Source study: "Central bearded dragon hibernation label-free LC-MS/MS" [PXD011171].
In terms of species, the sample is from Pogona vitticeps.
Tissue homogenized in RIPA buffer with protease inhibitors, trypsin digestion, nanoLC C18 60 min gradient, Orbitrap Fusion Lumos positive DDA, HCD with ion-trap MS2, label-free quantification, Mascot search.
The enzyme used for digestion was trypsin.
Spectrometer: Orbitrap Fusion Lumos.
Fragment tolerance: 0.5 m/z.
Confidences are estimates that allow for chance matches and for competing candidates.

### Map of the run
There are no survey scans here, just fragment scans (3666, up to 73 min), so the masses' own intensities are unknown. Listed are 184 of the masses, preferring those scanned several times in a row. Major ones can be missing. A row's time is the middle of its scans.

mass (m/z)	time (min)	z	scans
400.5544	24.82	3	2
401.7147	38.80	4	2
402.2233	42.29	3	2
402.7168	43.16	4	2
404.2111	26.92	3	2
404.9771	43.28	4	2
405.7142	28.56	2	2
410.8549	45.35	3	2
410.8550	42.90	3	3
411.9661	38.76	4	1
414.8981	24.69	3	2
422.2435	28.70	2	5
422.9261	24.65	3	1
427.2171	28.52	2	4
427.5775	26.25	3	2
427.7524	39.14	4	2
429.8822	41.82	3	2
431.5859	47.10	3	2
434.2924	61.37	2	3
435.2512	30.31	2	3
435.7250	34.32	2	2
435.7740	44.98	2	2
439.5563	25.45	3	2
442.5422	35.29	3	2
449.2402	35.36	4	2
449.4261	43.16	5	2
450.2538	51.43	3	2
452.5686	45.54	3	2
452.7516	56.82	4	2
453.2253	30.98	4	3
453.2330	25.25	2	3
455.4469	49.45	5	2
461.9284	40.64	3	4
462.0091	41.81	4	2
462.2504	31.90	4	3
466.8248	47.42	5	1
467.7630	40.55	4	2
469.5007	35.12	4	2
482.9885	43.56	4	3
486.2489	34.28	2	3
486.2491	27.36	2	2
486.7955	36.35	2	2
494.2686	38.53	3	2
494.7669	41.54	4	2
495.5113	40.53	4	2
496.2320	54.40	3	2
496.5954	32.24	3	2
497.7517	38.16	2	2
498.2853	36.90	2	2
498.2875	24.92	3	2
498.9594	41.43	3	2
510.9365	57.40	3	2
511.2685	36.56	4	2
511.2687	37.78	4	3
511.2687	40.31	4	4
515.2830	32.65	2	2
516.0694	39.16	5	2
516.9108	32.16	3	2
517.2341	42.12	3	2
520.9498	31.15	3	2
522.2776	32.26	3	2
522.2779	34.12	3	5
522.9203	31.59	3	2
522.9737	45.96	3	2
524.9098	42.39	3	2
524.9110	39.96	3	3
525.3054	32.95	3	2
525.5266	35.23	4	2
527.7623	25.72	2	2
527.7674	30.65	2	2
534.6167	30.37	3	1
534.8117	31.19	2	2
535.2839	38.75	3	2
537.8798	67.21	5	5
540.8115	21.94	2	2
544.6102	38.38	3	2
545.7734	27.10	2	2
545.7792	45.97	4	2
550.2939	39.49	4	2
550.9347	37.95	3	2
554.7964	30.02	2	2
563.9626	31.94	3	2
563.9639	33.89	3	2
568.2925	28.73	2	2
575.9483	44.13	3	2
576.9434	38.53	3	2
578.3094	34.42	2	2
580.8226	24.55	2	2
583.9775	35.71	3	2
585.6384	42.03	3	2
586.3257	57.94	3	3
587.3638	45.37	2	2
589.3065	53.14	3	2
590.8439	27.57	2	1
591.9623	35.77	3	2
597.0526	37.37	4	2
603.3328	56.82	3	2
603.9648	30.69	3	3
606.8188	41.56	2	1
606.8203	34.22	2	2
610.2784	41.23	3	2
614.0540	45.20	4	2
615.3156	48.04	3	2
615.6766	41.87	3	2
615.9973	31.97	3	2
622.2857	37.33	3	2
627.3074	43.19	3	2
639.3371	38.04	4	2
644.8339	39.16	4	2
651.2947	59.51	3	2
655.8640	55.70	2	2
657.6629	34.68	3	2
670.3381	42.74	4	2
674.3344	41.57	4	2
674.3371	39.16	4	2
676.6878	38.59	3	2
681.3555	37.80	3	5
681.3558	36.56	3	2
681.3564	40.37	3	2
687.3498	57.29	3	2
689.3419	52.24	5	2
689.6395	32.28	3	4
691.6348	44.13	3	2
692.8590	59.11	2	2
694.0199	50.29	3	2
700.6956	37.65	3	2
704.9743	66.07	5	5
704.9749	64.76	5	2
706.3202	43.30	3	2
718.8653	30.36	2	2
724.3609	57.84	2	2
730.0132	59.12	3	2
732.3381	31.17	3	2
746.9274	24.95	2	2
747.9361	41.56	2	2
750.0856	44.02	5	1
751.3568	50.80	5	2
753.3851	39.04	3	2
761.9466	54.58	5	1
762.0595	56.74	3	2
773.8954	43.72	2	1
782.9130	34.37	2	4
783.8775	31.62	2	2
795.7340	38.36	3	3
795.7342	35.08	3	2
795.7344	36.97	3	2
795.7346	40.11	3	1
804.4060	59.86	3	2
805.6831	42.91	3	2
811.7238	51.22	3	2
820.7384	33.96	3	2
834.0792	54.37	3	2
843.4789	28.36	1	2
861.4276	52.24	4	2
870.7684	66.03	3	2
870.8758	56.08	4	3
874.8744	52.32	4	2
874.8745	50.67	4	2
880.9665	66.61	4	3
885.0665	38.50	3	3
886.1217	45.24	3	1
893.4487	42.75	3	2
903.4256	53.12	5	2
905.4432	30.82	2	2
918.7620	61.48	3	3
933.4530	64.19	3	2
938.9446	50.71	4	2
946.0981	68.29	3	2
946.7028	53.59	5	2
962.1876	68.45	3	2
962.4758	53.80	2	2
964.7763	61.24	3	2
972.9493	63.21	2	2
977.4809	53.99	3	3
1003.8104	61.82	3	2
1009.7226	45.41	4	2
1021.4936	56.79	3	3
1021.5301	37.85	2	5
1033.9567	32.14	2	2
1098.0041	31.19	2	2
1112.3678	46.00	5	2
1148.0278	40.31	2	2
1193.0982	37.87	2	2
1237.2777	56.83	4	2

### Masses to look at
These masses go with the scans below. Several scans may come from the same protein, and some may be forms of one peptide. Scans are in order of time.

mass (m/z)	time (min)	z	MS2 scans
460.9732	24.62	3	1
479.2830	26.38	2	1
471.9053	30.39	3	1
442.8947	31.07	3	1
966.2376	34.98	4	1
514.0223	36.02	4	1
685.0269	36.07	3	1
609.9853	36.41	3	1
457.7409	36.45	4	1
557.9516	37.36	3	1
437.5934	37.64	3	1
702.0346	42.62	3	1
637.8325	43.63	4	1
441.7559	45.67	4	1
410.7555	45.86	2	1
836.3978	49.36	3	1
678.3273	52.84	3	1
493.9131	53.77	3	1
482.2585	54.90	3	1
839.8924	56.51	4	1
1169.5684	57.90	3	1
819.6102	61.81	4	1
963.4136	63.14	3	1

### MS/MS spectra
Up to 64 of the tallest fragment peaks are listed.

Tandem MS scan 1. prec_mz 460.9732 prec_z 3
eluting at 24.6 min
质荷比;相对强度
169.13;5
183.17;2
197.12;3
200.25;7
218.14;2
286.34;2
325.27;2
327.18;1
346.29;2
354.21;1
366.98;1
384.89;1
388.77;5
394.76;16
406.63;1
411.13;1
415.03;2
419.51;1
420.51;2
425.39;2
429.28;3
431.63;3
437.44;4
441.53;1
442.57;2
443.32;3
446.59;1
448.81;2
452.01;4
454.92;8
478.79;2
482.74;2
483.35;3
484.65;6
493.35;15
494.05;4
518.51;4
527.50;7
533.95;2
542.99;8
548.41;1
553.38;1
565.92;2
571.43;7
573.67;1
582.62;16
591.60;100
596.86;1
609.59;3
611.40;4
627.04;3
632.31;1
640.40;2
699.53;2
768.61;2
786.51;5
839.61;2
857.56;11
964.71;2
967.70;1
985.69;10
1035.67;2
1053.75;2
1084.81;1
Ions assigned:
1053.75: y9
964.71: y8-H2O
1035.67: y9-H2O
518.51: y9-H2O 2+
197.12: b2-H2O
Match: ITIAKLVPLTRR, 85%
From: Dynein axonemal heavy chain 5 isoform X6 (DNAH5, A0ABM5GAB8)

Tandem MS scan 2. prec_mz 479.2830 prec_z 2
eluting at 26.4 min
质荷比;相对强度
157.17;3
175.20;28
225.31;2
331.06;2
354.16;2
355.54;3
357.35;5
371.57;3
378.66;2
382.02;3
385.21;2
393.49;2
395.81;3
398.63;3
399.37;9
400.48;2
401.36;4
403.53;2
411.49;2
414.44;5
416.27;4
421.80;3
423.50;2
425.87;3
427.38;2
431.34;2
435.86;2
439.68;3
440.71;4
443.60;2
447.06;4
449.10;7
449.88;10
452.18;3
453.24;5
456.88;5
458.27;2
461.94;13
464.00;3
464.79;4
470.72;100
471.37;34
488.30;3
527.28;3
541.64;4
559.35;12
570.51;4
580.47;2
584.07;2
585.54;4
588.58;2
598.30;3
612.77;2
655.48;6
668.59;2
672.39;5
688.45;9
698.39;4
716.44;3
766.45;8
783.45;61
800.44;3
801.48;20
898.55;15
Ions assigned:
175.20: y1
431.34: y4
488.30: y5
559.35: y6
688.45: y7
801.48: y8
399.37: b3
527.28: b5
598.30: b6
655.48: b7
783.45: b8
157.17: y1-H2O
453.24: b4-NH3
580.47: b6-H2O
766.45: b8-NH3
470.72: precursor-H2O 2+
400.48: b3 isotope
Match: RLEAGAGKR, 99%
From: Glycerol-3-phosphate phosphatase (PGP, A0ABM5EZ70)

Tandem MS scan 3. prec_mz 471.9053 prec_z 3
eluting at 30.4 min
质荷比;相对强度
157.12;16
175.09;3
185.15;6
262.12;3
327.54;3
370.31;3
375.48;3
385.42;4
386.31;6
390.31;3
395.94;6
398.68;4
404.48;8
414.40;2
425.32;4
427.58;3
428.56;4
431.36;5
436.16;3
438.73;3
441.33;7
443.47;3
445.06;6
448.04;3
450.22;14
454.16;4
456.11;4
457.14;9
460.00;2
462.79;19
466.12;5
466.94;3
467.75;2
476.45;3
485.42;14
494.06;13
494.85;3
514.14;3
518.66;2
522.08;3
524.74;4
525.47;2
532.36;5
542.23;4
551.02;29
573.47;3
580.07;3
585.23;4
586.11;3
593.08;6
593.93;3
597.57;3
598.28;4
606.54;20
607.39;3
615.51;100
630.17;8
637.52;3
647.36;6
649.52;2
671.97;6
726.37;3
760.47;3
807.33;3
Ions assigned:
175.09: y1
262.12: y2
450.22: y7 2+
485.42: y8 2+
551.02: y9 2+
615.51: y10 2+
185.15: b2
606.54: y10-H2O 2+
157.12: a2 or y1-H2O
Match: AIEMAQHSQRSR, 99%
From: Serine/threonine-protein kinase BRSK1 (BRSK1, A0A6J0TJ53)

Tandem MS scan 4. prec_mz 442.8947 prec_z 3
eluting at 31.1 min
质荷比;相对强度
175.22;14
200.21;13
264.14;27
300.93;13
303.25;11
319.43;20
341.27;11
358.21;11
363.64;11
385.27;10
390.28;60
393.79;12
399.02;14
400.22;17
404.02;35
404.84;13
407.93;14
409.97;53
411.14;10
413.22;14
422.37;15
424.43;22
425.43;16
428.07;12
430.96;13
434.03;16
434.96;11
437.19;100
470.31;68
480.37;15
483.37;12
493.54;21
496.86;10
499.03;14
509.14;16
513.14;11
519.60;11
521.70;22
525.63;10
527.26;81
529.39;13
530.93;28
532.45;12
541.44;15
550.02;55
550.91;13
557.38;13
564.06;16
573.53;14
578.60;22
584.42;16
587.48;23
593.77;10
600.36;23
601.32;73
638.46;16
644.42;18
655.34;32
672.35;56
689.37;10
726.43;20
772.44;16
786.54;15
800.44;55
Ions assigned:
175.22: y1
303.25: y2
390.28: y3
527.26: y4
655.34: y5
726.43: y6
363.64: y6 2+
550.02: y9 2+
341.27: b3
470.31: b4
601.32: b5
672.35: b6
800.44: b7
200.21: a2
437.19: precursor-H2O 3+
Match: RAIEMAQHSQR, 99%
From: Serine/threonine-protein kinase BRSK1 (BRSK1, A0A6J0TJ53)

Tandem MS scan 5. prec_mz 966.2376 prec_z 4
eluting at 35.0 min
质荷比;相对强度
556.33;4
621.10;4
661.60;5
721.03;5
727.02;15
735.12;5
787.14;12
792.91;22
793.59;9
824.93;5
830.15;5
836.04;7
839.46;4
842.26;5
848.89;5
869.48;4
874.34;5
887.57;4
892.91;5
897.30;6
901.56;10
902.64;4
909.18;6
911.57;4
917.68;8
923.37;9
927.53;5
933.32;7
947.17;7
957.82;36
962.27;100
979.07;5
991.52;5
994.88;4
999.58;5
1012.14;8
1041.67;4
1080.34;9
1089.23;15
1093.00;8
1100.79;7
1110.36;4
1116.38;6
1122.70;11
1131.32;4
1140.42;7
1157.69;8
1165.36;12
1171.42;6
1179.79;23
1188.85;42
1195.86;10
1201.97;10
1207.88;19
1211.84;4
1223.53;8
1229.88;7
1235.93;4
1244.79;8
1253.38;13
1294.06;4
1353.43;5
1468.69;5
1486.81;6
Ions assigned: nothing assigned
Match: not identified

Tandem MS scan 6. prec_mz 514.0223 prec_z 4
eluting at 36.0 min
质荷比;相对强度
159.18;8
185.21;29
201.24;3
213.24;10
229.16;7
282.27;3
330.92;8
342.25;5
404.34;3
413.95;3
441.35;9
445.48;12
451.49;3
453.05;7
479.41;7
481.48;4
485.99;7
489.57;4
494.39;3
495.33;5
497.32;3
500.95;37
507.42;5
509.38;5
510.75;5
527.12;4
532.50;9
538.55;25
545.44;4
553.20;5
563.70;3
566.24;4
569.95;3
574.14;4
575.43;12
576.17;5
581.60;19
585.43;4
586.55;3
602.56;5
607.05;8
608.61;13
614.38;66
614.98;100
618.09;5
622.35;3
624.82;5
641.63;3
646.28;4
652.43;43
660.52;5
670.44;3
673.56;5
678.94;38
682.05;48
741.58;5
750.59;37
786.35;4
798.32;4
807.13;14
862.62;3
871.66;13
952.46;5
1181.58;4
Ions assigned:
404.34: y3
532.50: y4
660.52: y5
445.48: y7 2+
618.09: y10 2+
682.05: y12 2+
750.59: y13 2+
500.95: y13 3+
807.13: y14 2+
538.55: y14 3+
871.66: y15 2+
581.60: y15 3+
614.38: y16 3+
652.43: y17 3+
213.24: b2
441.35: b4
575.43: y15-H2O 3+
185.21: a2
608.61: y16-H2O 3+ or y10-H2O 2+
Match: VIVEIHGAETDNDKKQTR, 99%
From: Phosphoinositide phospholipase C (PLCD1, A0A6J0URU8)

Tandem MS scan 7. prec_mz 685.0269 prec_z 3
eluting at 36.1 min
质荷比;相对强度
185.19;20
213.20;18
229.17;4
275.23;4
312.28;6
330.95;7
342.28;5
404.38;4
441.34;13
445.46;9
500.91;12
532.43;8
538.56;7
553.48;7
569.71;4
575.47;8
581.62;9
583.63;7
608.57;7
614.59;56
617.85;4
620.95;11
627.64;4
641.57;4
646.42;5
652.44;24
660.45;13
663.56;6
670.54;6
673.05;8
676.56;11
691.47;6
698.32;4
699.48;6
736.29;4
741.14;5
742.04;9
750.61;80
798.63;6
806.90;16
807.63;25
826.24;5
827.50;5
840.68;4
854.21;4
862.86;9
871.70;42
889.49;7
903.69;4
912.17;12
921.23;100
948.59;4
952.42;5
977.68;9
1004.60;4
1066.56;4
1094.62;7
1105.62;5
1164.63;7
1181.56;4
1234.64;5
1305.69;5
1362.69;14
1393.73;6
The same neutral mass as scan 6, at another charge and at about the same time. Recurring here: scan 6's y10 2+, y13 2+, y13 3+, y14 2+, y15 2+, y15 3+, y16 3+ and y17 3+.
Ions assigned:
404.38: y3
532.43: y4
660.45: y5
445.46: y7 2+
1004.60: y8
1105.62: y9
553.48: y9 2+
1234.64: y10
617.85: y10 2+
1305.69: y11
1362.69: y12
750.61: y13 2+
500.91: y13 3+
806.90: y14 2+
871.70: y15 2+
581.62: y15 3+
921.23: y16 2+
614.59: y16 3+
977.68: y17 2+
652.44: y17 3+
213.20: b2
312.28: b3
441.34: b4
691.47: b6
948.59: b9
1164.63: b11
1393.73: b13
673.05: y12-H2O 2+
912.17: y16-H2O 2+
185.19: a2
862.86: y15-NH3 2+ or y15-H2O 2+
Match: VIVEIHGAETDNDKKQTR, 99%
From: Phosphoinositide phospholipase C (PLCD1, A0A6J0URU8)

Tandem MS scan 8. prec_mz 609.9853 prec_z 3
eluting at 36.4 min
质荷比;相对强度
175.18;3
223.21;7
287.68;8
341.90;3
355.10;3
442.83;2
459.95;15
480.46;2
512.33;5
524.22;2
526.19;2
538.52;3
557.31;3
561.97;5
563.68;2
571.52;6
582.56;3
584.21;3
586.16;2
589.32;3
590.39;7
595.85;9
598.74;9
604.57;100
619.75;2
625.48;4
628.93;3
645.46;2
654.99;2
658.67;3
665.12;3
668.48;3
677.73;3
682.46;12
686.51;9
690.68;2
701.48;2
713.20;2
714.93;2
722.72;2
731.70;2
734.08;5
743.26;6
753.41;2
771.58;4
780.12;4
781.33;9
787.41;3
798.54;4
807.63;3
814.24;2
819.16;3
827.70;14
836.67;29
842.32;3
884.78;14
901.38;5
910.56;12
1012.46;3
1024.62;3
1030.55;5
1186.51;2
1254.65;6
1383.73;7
Ions assigned:
175.18: y1
223.21: y3 2+
287.68: y4 2+
459.95: y7 2+
524.22: y8 2+
780.12: y13 2+
836.67: y14 2+
512.33: b4
625.48: b5
682.46: b6
781.33: b7
910.56: b8
1024.62: b9
1254.65: b11
1383.73: b12
557.31: y4-NH3
686.51: y5-NH3
787.41: y6-NH3
827.70: b14 2+ or y14-H2O 2+
Match: RLNQIGVENTEENRR, 99%
From: Fructose-bisphosphate aldolase (ALDOC, A0ABM5ENT0)

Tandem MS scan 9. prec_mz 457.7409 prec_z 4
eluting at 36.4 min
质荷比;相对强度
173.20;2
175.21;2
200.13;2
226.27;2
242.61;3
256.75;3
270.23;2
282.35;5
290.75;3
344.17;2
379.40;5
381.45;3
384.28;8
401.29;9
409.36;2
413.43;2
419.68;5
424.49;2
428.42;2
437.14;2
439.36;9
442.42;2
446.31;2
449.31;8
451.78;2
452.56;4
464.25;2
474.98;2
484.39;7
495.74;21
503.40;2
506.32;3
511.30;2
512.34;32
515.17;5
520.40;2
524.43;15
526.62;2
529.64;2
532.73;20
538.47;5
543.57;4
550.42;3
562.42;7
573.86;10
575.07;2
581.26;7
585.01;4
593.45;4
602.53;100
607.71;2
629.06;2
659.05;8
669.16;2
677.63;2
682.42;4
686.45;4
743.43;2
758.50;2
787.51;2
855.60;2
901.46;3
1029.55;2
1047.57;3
The same neutral mass as scan 8, at another charge and at about the same time. The peaks in common include that scan's b4, b6 and y8 2+.
Ions assigned:
1047.57: y8
524.43: y8 2+
573.86: y9 2+
602.53: y10 2+
659.05: y11 2+
384.28: b3
512.34: b4
256.75: b4 2+
682.42: b6
Match: RLNQIGVENTEENRR, 99%
From: Fructose-bisphosphate aldolase (ALDOC, A0ABM5ENT0)

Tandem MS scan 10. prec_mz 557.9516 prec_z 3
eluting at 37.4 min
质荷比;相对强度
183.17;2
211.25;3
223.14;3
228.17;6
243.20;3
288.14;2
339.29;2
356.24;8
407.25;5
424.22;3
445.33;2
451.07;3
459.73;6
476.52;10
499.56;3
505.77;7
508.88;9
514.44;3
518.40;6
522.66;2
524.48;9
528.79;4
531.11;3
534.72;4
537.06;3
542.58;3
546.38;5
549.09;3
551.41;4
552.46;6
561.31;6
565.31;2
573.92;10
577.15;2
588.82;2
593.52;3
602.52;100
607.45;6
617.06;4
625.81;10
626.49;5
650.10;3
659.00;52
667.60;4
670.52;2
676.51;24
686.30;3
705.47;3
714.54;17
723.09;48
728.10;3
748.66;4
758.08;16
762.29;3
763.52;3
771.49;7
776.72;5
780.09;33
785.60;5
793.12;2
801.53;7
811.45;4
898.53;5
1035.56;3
Relative to scan 8, this peptide measures about 156.10 Da lighter. Shared peaks include scan 8's y7 2+, y8 2+ and y13 2+. Moved by the same mass: that scan's b4 to 356.24 (b3 here).
Ions assigned:
445.33: y3
459.73: y7 2+
524.48: y8 2+
573.92: y9 2+
602.52: y10 2+
659.00: y11 2+
723.09: y12 2+
780.09: y13 2+
228.17: b2
356.24: b3
476.52: b9-H2O 2+ or y12-H2O 3+
Match: LNQIGVENTEENRR, 99%
From: Fructose-bisphosphate aldolase (ALDOC, A0ABM5ENT0)

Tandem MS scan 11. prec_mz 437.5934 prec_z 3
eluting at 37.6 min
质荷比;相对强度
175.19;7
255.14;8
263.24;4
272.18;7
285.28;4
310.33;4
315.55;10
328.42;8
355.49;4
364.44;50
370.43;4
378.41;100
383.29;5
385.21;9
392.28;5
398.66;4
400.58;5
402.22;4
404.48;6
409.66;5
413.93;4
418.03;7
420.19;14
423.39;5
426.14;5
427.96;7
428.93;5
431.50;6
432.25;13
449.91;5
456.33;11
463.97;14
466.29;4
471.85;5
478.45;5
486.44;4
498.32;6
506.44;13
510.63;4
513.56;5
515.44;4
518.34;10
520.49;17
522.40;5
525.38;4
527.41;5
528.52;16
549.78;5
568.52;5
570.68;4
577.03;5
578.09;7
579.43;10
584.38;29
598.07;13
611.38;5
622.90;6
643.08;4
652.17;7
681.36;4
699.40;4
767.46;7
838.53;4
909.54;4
Ions assigned:
175.19: y1
272.18: y2
385.21: y3
456.33: y4
527.41: y5
584.38: y6
699.40: y7
471.85: y9 2+
528.52: y10 2+
525.38: b4
364.44: b6 2+
463.97: b9 2+
520.49: b10 2+
Match: VRLRSDGAAIPR, 99%
From: SLIT-ROBO Rho GTPase-activating protein 3 (SRGAP3, A0A6J0TFF0)

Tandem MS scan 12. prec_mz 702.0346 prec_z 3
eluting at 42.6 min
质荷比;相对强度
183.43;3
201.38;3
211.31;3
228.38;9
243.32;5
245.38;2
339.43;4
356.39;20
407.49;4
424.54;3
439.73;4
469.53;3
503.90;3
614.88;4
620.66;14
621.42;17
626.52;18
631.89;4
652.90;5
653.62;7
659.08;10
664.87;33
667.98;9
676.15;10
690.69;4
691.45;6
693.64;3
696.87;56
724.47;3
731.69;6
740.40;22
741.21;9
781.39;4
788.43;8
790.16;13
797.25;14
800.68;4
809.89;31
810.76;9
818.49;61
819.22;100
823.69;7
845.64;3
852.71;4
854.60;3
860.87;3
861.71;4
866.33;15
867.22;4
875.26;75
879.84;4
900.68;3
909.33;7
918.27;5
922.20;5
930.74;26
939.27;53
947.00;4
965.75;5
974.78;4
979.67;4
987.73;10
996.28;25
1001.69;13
Against scan 10, the neutral mass is about 432.25 Da heavier. The peaks in common include scan 10's b2 and b3. Moved by the same mass, divided by the ion's charge: that scan's y7 2+ to 676.15 (y10 2+ here), y9 2+ to 790.16 (y12 2+ here), y10 2+ to 818.49 (y13 2+ here), y11 2+ to 875.26 (y14 2+ here), y12 2+ to 939.27 (y15 2+ here).
Ions assigned:
676.15: y10 2+
790.16: y12 2+
818.49: y13 2+
875.26: y14 2+
939.27: y15 2+
626.52: y15 3+
996.28: y16 2+
228.38: b2
356.39: b3
740.40: y11 2+ or b13-H2O 2+
Match: LNQIGVENTEENRRLYR, 99%
From: Fructose-bisphosphate aldolase (ALDOC, A0ABM5ENT0)

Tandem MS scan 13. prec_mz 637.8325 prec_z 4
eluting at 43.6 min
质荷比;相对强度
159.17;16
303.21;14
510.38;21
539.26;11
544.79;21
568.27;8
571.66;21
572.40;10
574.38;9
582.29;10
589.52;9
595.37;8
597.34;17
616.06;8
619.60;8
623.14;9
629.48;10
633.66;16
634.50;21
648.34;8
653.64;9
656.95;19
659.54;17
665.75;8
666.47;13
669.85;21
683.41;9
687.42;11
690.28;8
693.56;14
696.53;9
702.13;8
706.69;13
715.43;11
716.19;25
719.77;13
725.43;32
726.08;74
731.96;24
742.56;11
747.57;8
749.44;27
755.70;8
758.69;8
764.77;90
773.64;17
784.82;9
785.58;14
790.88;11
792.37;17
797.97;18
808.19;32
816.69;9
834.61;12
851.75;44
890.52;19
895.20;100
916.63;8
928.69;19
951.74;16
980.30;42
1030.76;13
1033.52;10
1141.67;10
Ions assigned:
690.28: y6
890.52: y8
716.19: y13 2+
764.77: y14 2+
808.19: y15 2+
539.26: y15 3+
851.75: y16 2+
568.27: y16 3+
895.20: y17 2+
951.74: y18 2+
980.30: y19 2+
1030.76: y20 2+
755.70: y14-H2O 2+
159.17: a2
572.40: y10 2+ or b7-H2O
633.66: precursor-H2O 4+
Match: SVSGASTGLSSSPLSSPRVTPHPSPR, 99%
From: Serine/threonine-protein kinase BRSK1 (BRSK1, A0A6J0TJ53)

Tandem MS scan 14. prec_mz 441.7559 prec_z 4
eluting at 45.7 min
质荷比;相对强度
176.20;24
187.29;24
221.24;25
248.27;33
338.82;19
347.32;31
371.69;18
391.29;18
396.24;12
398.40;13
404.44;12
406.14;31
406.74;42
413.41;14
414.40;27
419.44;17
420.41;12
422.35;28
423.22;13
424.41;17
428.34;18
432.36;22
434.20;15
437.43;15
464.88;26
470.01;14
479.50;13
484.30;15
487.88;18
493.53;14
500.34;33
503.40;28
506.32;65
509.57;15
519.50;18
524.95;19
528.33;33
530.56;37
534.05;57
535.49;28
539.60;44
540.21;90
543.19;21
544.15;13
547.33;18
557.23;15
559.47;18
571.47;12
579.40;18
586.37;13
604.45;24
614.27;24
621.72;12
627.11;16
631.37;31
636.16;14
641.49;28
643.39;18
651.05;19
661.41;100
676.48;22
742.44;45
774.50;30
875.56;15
Ions assigned:
248.27: y2
347.32: y3
503.40: y5
604.45: y6
661.41: y7
774.50: y8
875.56: y9
559.47: y12 2+
631.37: b12 2+
428.34: y4-H2O
651.05: b13-H2O 2+
221.24: a2
676.48: a6
506.32: y15 3+ or b15 3+
Match: FTLREGGKTIGTGVVTK, 99%
From: Elongation factor Tu (TUFM, A0ABM5GSM8)

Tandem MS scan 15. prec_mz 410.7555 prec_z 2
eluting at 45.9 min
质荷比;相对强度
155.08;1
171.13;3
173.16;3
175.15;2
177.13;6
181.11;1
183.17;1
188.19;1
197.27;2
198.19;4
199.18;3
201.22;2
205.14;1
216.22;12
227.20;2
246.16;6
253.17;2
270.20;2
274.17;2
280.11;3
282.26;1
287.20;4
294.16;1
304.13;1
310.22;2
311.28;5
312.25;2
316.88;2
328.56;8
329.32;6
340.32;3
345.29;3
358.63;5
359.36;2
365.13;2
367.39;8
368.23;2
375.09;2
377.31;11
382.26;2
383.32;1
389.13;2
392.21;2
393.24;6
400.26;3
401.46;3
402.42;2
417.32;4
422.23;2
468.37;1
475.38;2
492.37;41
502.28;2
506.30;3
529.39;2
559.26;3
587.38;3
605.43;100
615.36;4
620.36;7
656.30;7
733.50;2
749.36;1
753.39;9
Ions assigned:
246.16: y2
345.29: y3
492.37: y4
605.43: y5
216.22: b2
329.32: b3
587.38: y5-H2O
198.19: b2-H2O
311.28: b3-H2O
Match: KSLFVAR, 30%; KSFLVAR, 30%; SKFLVAR, 5%
The peaks leave doubt about the order of one residue pair.

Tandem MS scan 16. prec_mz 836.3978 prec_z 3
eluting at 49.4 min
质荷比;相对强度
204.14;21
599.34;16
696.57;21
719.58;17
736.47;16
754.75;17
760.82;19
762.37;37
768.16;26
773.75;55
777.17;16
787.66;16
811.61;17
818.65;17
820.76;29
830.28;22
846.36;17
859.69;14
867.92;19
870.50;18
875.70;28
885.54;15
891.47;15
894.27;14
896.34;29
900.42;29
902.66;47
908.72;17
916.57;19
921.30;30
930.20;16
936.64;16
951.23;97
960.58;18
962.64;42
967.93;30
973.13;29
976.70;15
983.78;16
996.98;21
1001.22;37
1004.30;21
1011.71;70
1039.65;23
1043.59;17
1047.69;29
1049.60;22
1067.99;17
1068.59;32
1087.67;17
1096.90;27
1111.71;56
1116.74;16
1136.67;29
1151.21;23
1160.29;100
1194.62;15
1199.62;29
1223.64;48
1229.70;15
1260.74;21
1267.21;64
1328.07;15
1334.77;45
Ions assigned:
599.34: y5
762.37: y6
875.70: y7
962.64: y8
1049.60: y9
1136.67: y10
1223.64: y11
902.66: y16 2+
967.93: y17 2+
1011.71: y18 2+
1067.99: y19 2+
1111.71: y20 2+
1160.29: y21 2+
773.75: b15 2+
Match: STPSLSMYSDSKSSSSLYQQAPR, 99%
From: Actin-binding LIM protein 2 (ABLIM2, A0A6J0UTC9)

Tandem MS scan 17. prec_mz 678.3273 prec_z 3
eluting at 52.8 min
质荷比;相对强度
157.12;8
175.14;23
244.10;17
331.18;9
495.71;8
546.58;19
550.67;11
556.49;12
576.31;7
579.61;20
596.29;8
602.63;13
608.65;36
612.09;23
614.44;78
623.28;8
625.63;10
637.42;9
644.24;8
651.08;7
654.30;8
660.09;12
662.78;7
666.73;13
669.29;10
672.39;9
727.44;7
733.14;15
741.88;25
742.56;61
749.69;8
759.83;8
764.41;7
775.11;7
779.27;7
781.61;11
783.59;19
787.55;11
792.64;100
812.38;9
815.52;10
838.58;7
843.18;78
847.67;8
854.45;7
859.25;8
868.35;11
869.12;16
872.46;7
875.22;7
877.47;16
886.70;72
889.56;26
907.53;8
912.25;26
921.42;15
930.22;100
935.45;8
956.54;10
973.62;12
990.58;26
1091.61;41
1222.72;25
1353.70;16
Ions assigned:
614.44: y6
742.56: y7
889.56: y8
990.58: y9
495.71: y9 2+
1091.61: y10
546.58: y10 2+
1222.72: y11
612.09: y11 2+
1353.70: y12
741.88: y13 2+
792.64: y14 2+
843.18: y15 2+
886.70: y16 2+
596.29: y6-H2O
872.46: y8-NH3
733.14: y13-H2O 2+
783.59: y14-H2O 2+
877.47: y16-H2O 2+
244.10: b3-H2O
637.42: b12-H2O 2+
175.14: y1 or b2
331.18: b4-H2O or y9 3+
930.22: y17 2+ or b18 2+
973.62: y18 2+ or y9-NH3
672.39: precursor-H2O 3+
Match: SSSSTTEMMTTFKPALSAR, 99%
From: SLIT-ROBO Rho GTPase-activating protein 3 (SRGAP3, A0A6J0TFF0)

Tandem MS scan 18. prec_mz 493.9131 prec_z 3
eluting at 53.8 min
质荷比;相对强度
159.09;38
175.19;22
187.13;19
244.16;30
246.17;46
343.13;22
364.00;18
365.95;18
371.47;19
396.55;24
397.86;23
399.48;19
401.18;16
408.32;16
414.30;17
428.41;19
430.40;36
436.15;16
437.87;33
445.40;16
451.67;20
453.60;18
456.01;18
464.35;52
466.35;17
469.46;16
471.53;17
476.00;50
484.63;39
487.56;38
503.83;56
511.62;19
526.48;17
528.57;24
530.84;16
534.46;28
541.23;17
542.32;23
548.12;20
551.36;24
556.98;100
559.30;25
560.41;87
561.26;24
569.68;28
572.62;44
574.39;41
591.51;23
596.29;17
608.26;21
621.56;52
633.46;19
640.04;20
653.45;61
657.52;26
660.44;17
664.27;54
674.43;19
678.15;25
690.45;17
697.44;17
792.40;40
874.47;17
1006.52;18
Ions assigned:
246.17: y2
664.27: y6
792.40: y7
396.55: y7 2+
453.60: y8 2+
1006.52: y9
503.83: y9 2+
428.41: b8-H2O 2+
175.19: y1 or b2
343.13: b3-H2O or y3-H2O
551.36: b10-H2O 2+ or y10-H2O 2+
560.41: y10 2+ or b10 2+
653.45: y11 2+ or b12 2+
159.09: imm. W
Match: SSWLTLKGDMDAR, 99%
From: Actin-binding LIM protein 2 (ABLIM2, A0A6J0UTC9)

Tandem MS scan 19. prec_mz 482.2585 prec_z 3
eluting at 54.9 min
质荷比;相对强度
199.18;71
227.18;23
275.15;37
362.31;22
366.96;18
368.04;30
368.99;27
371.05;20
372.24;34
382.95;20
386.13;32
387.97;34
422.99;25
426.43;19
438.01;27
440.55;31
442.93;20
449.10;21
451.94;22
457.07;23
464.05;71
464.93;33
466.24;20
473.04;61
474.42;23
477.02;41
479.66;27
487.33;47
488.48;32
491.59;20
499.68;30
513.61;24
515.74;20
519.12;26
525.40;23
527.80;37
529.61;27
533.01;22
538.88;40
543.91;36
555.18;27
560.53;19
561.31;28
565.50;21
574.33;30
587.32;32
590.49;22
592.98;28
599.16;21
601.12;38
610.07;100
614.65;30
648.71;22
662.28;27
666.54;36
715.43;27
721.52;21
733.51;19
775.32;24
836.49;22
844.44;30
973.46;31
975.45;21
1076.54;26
Ions assigned:
587.32: y5
715.43: y6
844.44: y7
422.99: y7 2+
975.45: y8
1076.54: y9
538.88: y9 2+
574.33: y10 2+
610.07: y11 2+
666.54: y12 2+
227.18: b2
199.18: a2
Match: LLAATMEKGFHLN, 99%
From: E3 ubiquitin-protein ligase (HECTD1, A0A6J0T9D8)

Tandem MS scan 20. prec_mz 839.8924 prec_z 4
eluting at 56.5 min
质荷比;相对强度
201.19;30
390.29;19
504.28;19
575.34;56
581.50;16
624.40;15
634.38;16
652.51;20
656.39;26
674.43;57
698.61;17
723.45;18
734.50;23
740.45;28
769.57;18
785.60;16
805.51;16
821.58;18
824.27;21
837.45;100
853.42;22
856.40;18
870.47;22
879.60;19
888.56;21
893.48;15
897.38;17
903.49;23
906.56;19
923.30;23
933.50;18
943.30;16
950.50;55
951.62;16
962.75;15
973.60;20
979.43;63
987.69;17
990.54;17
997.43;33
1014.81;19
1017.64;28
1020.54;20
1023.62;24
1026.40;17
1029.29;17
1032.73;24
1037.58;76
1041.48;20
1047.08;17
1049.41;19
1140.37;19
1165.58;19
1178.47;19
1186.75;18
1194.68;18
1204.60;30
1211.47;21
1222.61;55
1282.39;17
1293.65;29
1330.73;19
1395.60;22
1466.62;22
Ions assigned:
390.29: y3
504.28: y4
575.34: y5
674.43: y6
837.45: y7
950.50: y8
1037.58: y9
1165.58: y10
1222.61: y11
1293.65: y12
201.19: b2
740.45: b8
853.42: b9
1330.73: b13
824.27: b17 2+
888.56: b18 2+
997.43: b20 2+
1032.73: b21 2+
656.39: y6-H2O
723.45: b8-NH3
893.48: b10-NH3
879.60: b18-H2O 2+
1023.62: b21-H2O 2+
1020.54: y9-NH3 or b11-H2O
951.62: y8 isotope
Match: AEINGLAALGKYEGSGDEC(cam)GAAGQSLYVANHAY, 99%
From: Fructose-bisphosphate aldolase (ALDOC, A0ABM5ENT0)

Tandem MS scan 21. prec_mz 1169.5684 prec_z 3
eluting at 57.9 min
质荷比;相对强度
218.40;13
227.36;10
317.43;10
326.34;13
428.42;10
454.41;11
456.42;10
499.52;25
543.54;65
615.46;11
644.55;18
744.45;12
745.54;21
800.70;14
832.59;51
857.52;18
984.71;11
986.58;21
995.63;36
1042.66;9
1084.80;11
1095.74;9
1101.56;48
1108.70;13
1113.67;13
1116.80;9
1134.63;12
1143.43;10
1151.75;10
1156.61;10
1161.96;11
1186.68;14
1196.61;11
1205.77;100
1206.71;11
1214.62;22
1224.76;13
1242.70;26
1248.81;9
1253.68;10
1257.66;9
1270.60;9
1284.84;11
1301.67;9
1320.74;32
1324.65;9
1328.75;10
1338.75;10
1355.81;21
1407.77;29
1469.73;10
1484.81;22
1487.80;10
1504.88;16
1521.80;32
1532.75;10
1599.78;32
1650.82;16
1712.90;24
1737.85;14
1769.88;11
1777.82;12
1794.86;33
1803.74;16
Ions assigned:
317.43: y3
543.54: y5
644.55: y6
745.54: y7
832.59: y8
995.63: y9
1108.70: y10
1205.77: y11
1320.74: y12
1407.77: y13
1521.80: y14
1650.82: y15
1737.85: y16
1794.86: y17
1504.88: y28 2+
499.52: b5
428.42: b9 2+
1113.67: b11
1242.70: b12
1355.81: b13
1484.81: b14
1599.78: b15
800.70: b15 2+
1712.90: b16
1769.88: b17
1151.75: b22 2+
1224.76: b12-H2O
984.71: b19-H2O 2+ or b10
1206.71: y11 isotope
Match: AKVSLPGTTEEELEDLGSENSDPLYSTTPEVKA, 99%
From: Serine-threonine kinase receptor-associated protein (STRAP, A0A6J0UU35)

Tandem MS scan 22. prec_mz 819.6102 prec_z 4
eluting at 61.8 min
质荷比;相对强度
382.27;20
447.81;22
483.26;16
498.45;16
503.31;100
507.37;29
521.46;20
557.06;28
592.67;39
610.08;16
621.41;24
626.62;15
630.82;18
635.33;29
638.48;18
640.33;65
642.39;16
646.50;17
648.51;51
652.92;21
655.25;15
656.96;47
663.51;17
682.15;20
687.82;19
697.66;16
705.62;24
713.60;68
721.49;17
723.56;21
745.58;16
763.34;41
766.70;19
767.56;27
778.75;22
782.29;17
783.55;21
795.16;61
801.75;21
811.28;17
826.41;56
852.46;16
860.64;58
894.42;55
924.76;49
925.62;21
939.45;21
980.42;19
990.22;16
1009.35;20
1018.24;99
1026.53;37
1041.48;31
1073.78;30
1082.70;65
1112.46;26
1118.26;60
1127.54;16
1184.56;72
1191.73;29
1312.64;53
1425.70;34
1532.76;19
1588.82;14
Ions assigned:
503.31: y4
640.33: y5
826.41: y6
939.45: y7
1026.53: y8
1127.54: y9
1184.56: y10
1312.64: y11
656.96: y11 2+
1425.70: y12
713.60: y12 2+
1588.82: y13
795.16: y13 2+
860.64: y14 2+
924.76: y15 2+
1018.24: y17 2+
1082.70: y18 2+
1118.26: y19 2+
1191.73: y20 2+
635.33: b5
763.34: b6
382.27: b6 2+
894.42: b7
447.81: b7 2+
1041.48: b8
521.46: b8 2+
1112.46: b9
557.06: b9 2+
621.41: b10 2+
778.75: b13 2+
Match: C(cam)VKC(cam)SQMFAEGEEMYLQGTSIWHPAC(cam)R, 99%
From: Actin-binding LIM protein 2 (ABLIM2, A0A6J0UTC9)

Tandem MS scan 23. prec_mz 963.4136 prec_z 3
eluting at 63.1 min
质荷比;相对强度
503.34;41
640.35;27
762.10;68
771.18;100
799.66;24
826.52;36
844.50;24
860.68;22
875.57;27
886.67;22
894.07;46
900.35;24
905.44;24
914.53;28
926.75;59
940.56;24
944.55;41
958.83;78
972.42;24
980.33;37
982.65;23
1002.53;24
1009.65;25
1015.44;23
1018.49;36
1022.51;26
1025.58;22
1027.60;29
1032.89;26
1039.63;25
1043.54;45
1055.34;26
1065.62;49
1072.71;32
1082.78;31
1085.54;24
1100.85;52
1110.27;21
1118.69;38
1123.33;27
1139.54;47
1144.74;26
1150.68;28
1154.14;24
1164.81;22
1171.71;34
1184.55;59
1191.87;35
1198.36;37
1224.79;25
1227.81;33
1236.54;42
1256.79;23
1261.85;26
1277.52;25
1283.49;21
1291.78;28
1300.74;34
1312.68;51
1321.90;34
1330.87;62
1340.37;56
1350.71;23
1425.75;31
Against scan 22, the neutral mass is about 387.19 Da lighter. The peaks in common include scan 22's y5, y6, y10, y11, y12, y14 2+, y18 2+ and y20 2+.
Ions assigned:
503.34: y4
640.35: y5
826.52: y6
1184.55: y10
1312.68: y11
1425.75: y12
860.68: y14 2+
1082.78: y18 2+
1191.87: y20 2+
1300.74: b11
1277.52: b22 2+
1022.51: b9-H2O
1283.49: b11-NH3
Match: C(cam)SQMFAEGEEMYLQGTSIWHPAC(cam)R, 99%
From: Actin-binding LIM protein 2 (ABLIM2, A0A6J0UTC9)

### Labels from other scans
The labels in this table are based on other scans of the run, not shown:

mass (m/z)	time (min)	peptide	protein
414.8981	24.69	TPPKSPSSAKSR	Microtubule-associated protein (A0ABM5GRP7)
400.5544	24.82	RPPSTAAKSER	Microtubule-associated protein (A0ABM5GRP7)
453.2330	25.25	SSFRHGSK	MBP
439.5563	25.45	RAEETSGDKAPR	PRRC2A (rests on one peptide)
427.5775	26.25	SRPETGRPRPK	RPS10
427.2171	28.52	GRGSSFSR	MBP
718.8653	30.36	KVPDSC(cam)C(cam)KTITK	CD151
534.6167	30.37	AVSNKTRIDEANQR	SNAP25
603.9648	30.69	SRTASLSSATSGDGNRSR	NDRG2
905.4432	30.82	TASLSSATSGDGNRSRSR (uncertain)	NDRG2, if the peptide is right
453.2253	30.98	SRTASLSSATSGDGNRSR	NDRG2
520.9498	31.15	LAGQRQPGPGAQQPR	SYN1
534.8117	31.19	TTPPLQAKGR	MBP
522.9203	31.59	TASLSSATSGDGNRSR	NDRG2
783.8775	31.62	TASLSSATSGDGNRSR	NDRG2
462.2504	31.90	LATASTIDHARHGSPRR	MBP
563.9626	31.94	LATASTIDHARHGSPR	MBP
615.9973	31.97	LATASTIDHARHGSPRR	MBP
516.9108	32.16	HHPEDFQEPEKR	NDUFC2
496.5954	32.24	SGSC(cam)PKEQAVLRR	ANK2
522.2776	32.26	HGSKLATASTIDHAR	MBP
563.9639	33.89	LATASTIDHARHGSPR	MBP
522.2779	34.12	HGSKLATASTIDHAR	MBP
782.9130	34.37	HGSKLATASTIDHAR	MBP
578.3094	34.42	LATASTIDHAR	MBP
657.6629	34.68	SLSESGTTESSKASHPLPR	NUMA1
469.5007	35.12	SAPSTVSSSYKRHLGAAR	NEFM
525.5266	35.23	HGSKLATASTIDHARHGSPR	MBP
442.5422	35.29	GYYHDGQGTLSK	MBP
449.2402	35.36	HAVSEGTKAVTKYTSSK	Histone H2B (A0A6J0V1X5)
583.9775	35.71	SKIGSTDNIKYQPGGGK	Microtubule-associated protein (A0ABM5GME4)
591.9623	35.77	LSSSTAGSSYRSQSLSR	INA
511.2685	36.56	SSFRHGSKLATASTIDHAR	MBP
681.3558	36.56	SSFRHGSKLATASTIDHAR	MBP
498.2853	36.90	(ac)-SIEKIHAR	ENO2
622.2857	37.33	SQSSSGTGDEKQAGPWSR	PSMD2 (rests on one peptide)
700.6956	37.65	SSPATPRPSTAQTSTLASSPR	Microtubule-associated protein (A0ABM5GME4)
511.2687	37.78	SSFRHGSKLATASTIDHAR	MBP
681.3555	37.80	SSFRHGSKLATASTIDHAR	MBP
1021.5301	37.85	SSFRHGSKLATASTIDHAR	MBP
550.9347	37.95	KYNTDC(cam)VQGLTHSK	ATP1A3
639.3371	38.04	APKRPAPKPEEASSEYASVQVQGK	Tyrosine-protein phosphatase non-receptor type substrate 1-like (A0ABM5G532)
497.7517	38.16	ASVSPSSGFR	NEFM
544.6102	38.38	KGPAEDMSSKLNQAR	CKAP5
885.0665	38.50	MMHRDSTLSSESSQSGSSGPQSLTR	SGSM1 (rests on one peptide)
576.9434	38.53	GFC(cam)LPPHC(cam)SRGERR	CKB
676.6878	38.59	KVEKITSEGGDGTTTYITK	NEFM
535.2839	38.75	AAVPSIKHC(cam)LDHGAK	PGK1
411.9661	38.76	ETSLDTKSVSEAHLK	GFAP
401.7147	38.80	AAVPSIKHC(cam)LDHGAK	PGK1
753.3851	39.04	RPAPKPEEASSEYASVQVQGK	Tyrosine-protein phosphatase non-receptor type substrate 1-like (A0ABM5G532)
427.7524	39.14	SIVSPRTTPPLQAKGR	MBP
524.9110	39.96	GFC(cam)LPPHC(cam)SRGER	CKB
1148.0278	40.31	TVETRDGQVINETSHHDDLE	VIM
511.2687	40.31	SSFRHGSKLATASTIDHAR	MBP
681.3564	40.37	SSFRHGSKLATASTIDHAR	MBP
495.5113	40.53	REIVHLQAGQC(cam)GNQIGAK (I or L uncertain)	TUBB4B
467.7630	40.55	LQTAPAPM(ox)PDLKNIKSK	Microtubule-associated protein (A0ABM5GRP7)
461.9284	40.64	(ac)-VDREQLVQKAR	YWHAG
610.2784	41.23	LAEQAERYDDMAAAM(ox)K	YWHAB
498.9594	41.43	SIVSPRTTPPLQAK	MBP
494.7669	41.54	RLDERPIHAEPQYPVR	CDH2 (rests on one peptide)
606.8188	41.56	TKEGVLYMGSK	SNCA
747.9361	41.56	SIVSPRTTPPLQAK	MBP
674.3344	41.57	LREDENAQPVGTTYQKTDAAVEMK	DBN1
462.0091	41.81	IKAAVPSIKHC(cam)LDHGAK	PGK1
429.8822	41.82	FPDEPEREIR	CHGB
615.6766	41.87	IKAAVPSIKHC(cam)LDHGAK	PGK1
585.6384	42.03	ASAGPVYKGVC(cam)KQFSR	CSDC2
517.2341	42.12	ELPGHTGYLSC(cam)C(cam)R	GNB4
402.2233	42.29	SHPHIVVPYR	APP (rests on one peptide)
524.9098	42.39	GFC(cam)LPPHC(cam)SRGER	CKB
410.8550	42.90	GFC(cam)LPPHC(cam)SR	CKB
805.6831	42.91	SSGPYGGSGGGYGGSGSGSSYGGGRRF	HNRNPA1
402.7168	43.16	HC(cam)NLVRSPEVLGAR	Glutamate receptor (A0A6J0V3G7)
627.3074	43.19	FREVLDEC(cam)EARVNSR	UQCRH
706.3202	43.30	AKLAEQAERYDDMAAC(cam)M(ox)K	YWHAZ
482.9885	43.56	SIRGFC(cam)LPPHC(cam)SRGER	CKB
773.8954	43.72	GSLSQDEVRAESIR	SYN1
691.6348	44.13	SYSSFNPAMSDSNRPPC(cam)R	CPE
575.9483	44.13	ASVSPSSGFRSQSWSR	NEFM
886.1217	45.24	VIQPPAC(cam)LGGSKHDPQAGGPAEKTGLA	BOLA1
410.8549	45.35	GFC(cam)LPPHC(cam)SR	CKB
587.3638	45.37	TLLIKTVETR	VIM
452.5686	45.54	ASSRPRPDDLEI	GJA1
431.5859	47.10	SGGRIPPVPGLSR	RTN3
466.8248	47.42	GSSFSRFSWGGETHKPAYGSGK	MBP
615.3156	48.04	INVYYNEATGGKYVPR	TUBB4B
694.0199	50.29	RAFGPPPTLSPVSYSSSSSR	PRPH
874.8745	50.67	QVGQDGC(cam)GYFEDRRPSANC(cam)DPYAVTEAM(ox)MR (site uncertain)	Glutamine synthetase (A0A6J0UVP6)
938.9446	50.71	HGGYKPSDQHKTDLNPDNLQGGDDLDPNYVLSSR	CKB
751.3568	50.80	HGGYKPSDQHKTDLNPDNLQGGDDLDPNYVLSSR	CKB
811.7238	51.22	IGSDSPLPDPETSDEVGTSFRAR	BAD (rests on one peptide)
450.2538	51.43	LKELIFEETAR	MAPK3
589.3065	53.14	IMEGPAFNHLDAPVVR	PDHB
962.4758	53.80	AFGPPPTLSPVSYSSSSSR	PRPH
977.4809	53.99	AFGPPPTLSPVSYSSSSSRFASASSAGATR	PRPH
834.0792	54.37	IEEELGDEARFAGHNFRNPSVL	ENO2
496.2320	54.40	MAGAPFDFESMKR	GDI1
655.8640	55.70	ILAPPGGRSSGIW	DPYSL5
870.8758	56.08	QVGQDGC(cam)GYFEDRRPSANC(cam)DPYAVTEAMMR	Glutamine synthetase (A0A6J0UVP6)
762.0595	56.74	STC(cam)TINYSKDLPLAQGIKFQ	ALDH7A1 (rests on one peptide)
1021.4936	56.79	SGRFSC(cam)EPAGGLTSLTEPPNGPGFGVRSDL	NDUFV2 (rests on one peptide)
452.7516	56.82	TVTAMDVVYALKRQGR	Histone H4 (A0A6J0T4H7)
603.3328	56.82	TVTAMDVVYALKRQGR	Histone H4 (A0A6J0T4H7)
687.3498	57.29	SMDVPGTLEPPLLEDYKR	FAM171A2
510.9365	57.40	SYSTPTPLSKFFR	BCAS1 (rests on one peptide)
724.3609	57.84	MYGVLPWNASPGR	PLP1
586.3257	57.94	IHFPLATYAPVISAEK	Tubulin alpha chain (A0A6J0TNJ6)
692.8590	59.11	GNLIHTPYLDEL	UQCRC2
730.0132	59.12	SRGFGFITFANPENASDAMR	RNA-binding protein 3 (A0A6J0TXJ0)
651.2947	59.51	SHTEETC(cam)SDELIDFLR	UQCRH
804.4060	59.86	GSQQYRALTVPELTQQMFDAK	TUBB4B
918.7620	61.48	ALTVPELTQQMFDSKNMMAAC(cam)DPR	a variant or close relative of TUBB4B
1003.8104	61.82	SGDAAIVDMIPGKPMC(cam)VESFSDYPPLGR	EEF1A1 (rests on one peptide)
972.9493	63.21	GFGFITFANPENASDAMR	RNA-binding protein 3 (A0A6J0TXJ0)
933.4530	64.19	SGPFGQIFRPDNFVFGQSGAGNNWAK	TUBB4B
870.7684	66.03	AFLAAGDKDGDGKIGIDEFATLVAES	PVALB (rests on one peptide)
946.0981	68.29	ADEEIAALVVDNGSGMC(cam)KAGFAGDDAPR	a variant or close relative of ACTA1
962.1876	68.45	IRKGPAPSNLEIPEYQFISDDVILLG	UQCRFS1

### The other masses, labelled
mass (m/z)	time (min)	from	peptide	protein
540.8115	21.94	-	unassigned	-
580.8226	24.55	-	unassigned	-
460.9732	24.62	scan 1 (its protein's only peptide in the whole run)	ITIAKLVPLTRR	DNAH5 (rests on one peptide)
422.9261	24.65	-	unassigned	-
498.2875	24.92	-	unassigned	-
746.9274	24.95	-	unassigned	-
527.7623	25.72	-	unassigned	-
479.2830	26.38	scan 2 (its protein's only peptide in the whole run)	RLEAGAGKR	PGP (rests on one peptide)
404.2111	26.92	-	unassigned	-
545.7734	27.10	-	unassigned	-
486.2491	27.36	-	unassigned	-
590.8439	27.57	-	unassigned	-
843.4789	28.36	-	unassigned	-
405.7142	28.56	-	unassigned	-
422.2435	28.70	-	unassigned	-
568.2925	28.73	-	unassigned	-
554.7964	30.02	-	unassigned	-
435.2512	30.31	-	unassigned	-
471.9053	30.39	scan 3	AIEMAQHSQRSR	BRSK1
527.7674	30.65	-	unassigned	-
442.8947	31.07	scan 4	RAIEMAQHSQR	BRSK1
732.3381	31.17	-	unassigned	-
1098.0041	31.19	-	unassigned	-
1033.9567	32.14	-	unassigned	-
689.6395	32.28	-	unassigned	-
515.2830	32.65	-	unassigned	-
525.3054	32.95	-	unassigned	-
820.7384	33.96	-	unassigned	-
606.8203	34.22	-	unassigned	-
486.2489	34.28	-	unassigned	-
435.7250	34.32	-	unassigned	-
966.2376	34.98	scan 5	unassigned	-
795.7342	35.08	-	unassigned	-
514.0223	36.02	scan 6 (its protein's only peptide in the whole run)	VIVEIHGAETDNDKKQTR	PLCD1 (rests on one peptide)
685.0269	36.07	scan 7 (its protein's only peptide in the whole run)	VIVEIHGAETDNDKKQTR	PLCD1 (rests on one peptide)
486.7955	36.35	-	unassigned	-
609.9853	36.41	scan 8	RLNQIGVENTEENRR	ALDOC
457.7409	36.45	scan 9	RLNQIGVENTEENRR	ALDOC
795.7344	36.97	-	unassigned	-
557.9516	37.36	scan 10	LNQIGVENTEENRR	ALDOC
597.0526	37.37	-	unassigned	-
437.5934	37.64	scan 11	VRLRSDGAAIPR	SRGAP3
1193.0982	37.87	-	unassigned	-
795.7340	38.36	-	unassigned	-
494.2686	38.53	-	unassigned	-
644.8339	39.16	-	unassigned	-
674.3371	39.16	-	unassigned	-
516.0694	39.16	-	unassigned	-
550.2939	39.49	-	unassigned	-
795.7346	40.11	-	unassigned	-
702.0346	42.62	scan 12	LNQIGVENTEENRRLYR	ALDOC
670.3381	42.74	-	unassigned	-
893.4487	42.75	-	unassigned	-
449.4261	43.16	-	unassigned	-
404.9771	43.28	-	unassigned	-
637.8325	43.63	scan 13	SVSGASTGLSSSPLSSPRVTPHPSPR	BRSK1
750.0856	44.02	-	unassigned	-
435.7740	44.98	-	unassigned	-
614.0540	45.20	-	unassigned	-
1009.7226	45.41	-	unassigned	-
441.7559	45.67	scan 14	FTLREGGKTIGTGVVTK	TUFM
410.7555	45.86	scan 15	KSLFVAR (only a guess)	-
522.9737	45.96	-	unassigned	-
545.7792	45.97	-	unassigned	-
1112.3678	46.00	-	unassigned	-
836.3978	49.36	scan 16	STPSLSMYSDSKSSSSLYQQAPR	ABLIM2
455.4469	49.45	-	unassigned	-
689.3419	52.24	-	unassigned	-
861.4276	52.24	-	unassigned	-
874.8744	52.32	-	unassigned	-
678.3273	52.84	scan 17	SSSSTTEMMTTFKPALSAR	SRGAP3
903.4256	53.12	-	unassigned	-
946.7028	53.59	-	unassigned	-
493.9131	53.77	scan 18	SSWLTLKGDMDAR	ABLIM2
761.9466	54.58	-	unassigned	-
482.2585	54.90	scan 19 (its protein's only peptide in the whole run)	LLAATMEKGFHLN	HECTD1 (rests on one peptide)
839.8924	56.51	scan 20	AEINGLAALGKYEGSGDEC(cam)GAAGQSLYVANHAY	ALDOC
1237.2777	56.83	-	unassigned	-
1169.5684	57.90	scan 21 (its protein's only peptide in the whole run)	AKVSLPGTTEEELEDLGSENSDPLYSTTPEVKA	STRAP (rests on one peptide)
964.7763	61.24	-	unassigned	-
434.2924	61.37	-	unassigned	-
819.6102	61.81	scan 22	C(cam)VKC(cam)SQMFAEGEEMYLQGTSIWHPAC(cam)R	ABLIM2
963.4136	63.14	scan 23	C(cam)SQMFAEGEEMYLQGTSIWHPAC(cam)R	ABLIM2
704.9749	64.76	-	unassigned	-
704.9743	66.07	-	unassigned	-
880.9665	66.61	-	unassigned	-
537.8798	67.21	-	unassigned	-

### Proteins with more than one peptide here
- Scans 3, 4 and 13: 3 peptides of Serine/threonine-protein kinase BRSK1 (BRSK1, A0A6J0TJ53). These scans cover residues 408-446 of its 716 residues.
- Scans 8, 9, 10, 12 and 20: 4 peptides of Fructose-bisphosphate aldolase (ALDOC, A0ABM5ENT0). These scans cover residues 43-60 and 332-364 of its 364 residues.
- Scans 11 and 17: 2 peptides of SLIT-ROBO Rho GTPase-activating protein 3 (SRGAP3, A0A6J0TFF0). These scans cover residues 855-866 and 1030-1048 of its 1101 residues.
- Scans 16, 18, 22 and 23: 4 peptides of Actin-binding LIM protein 2 (ABLIM2, A0A6J0UTC9). These scans cover residues 238-264, 431-453 and 495-507 of its 645 residues.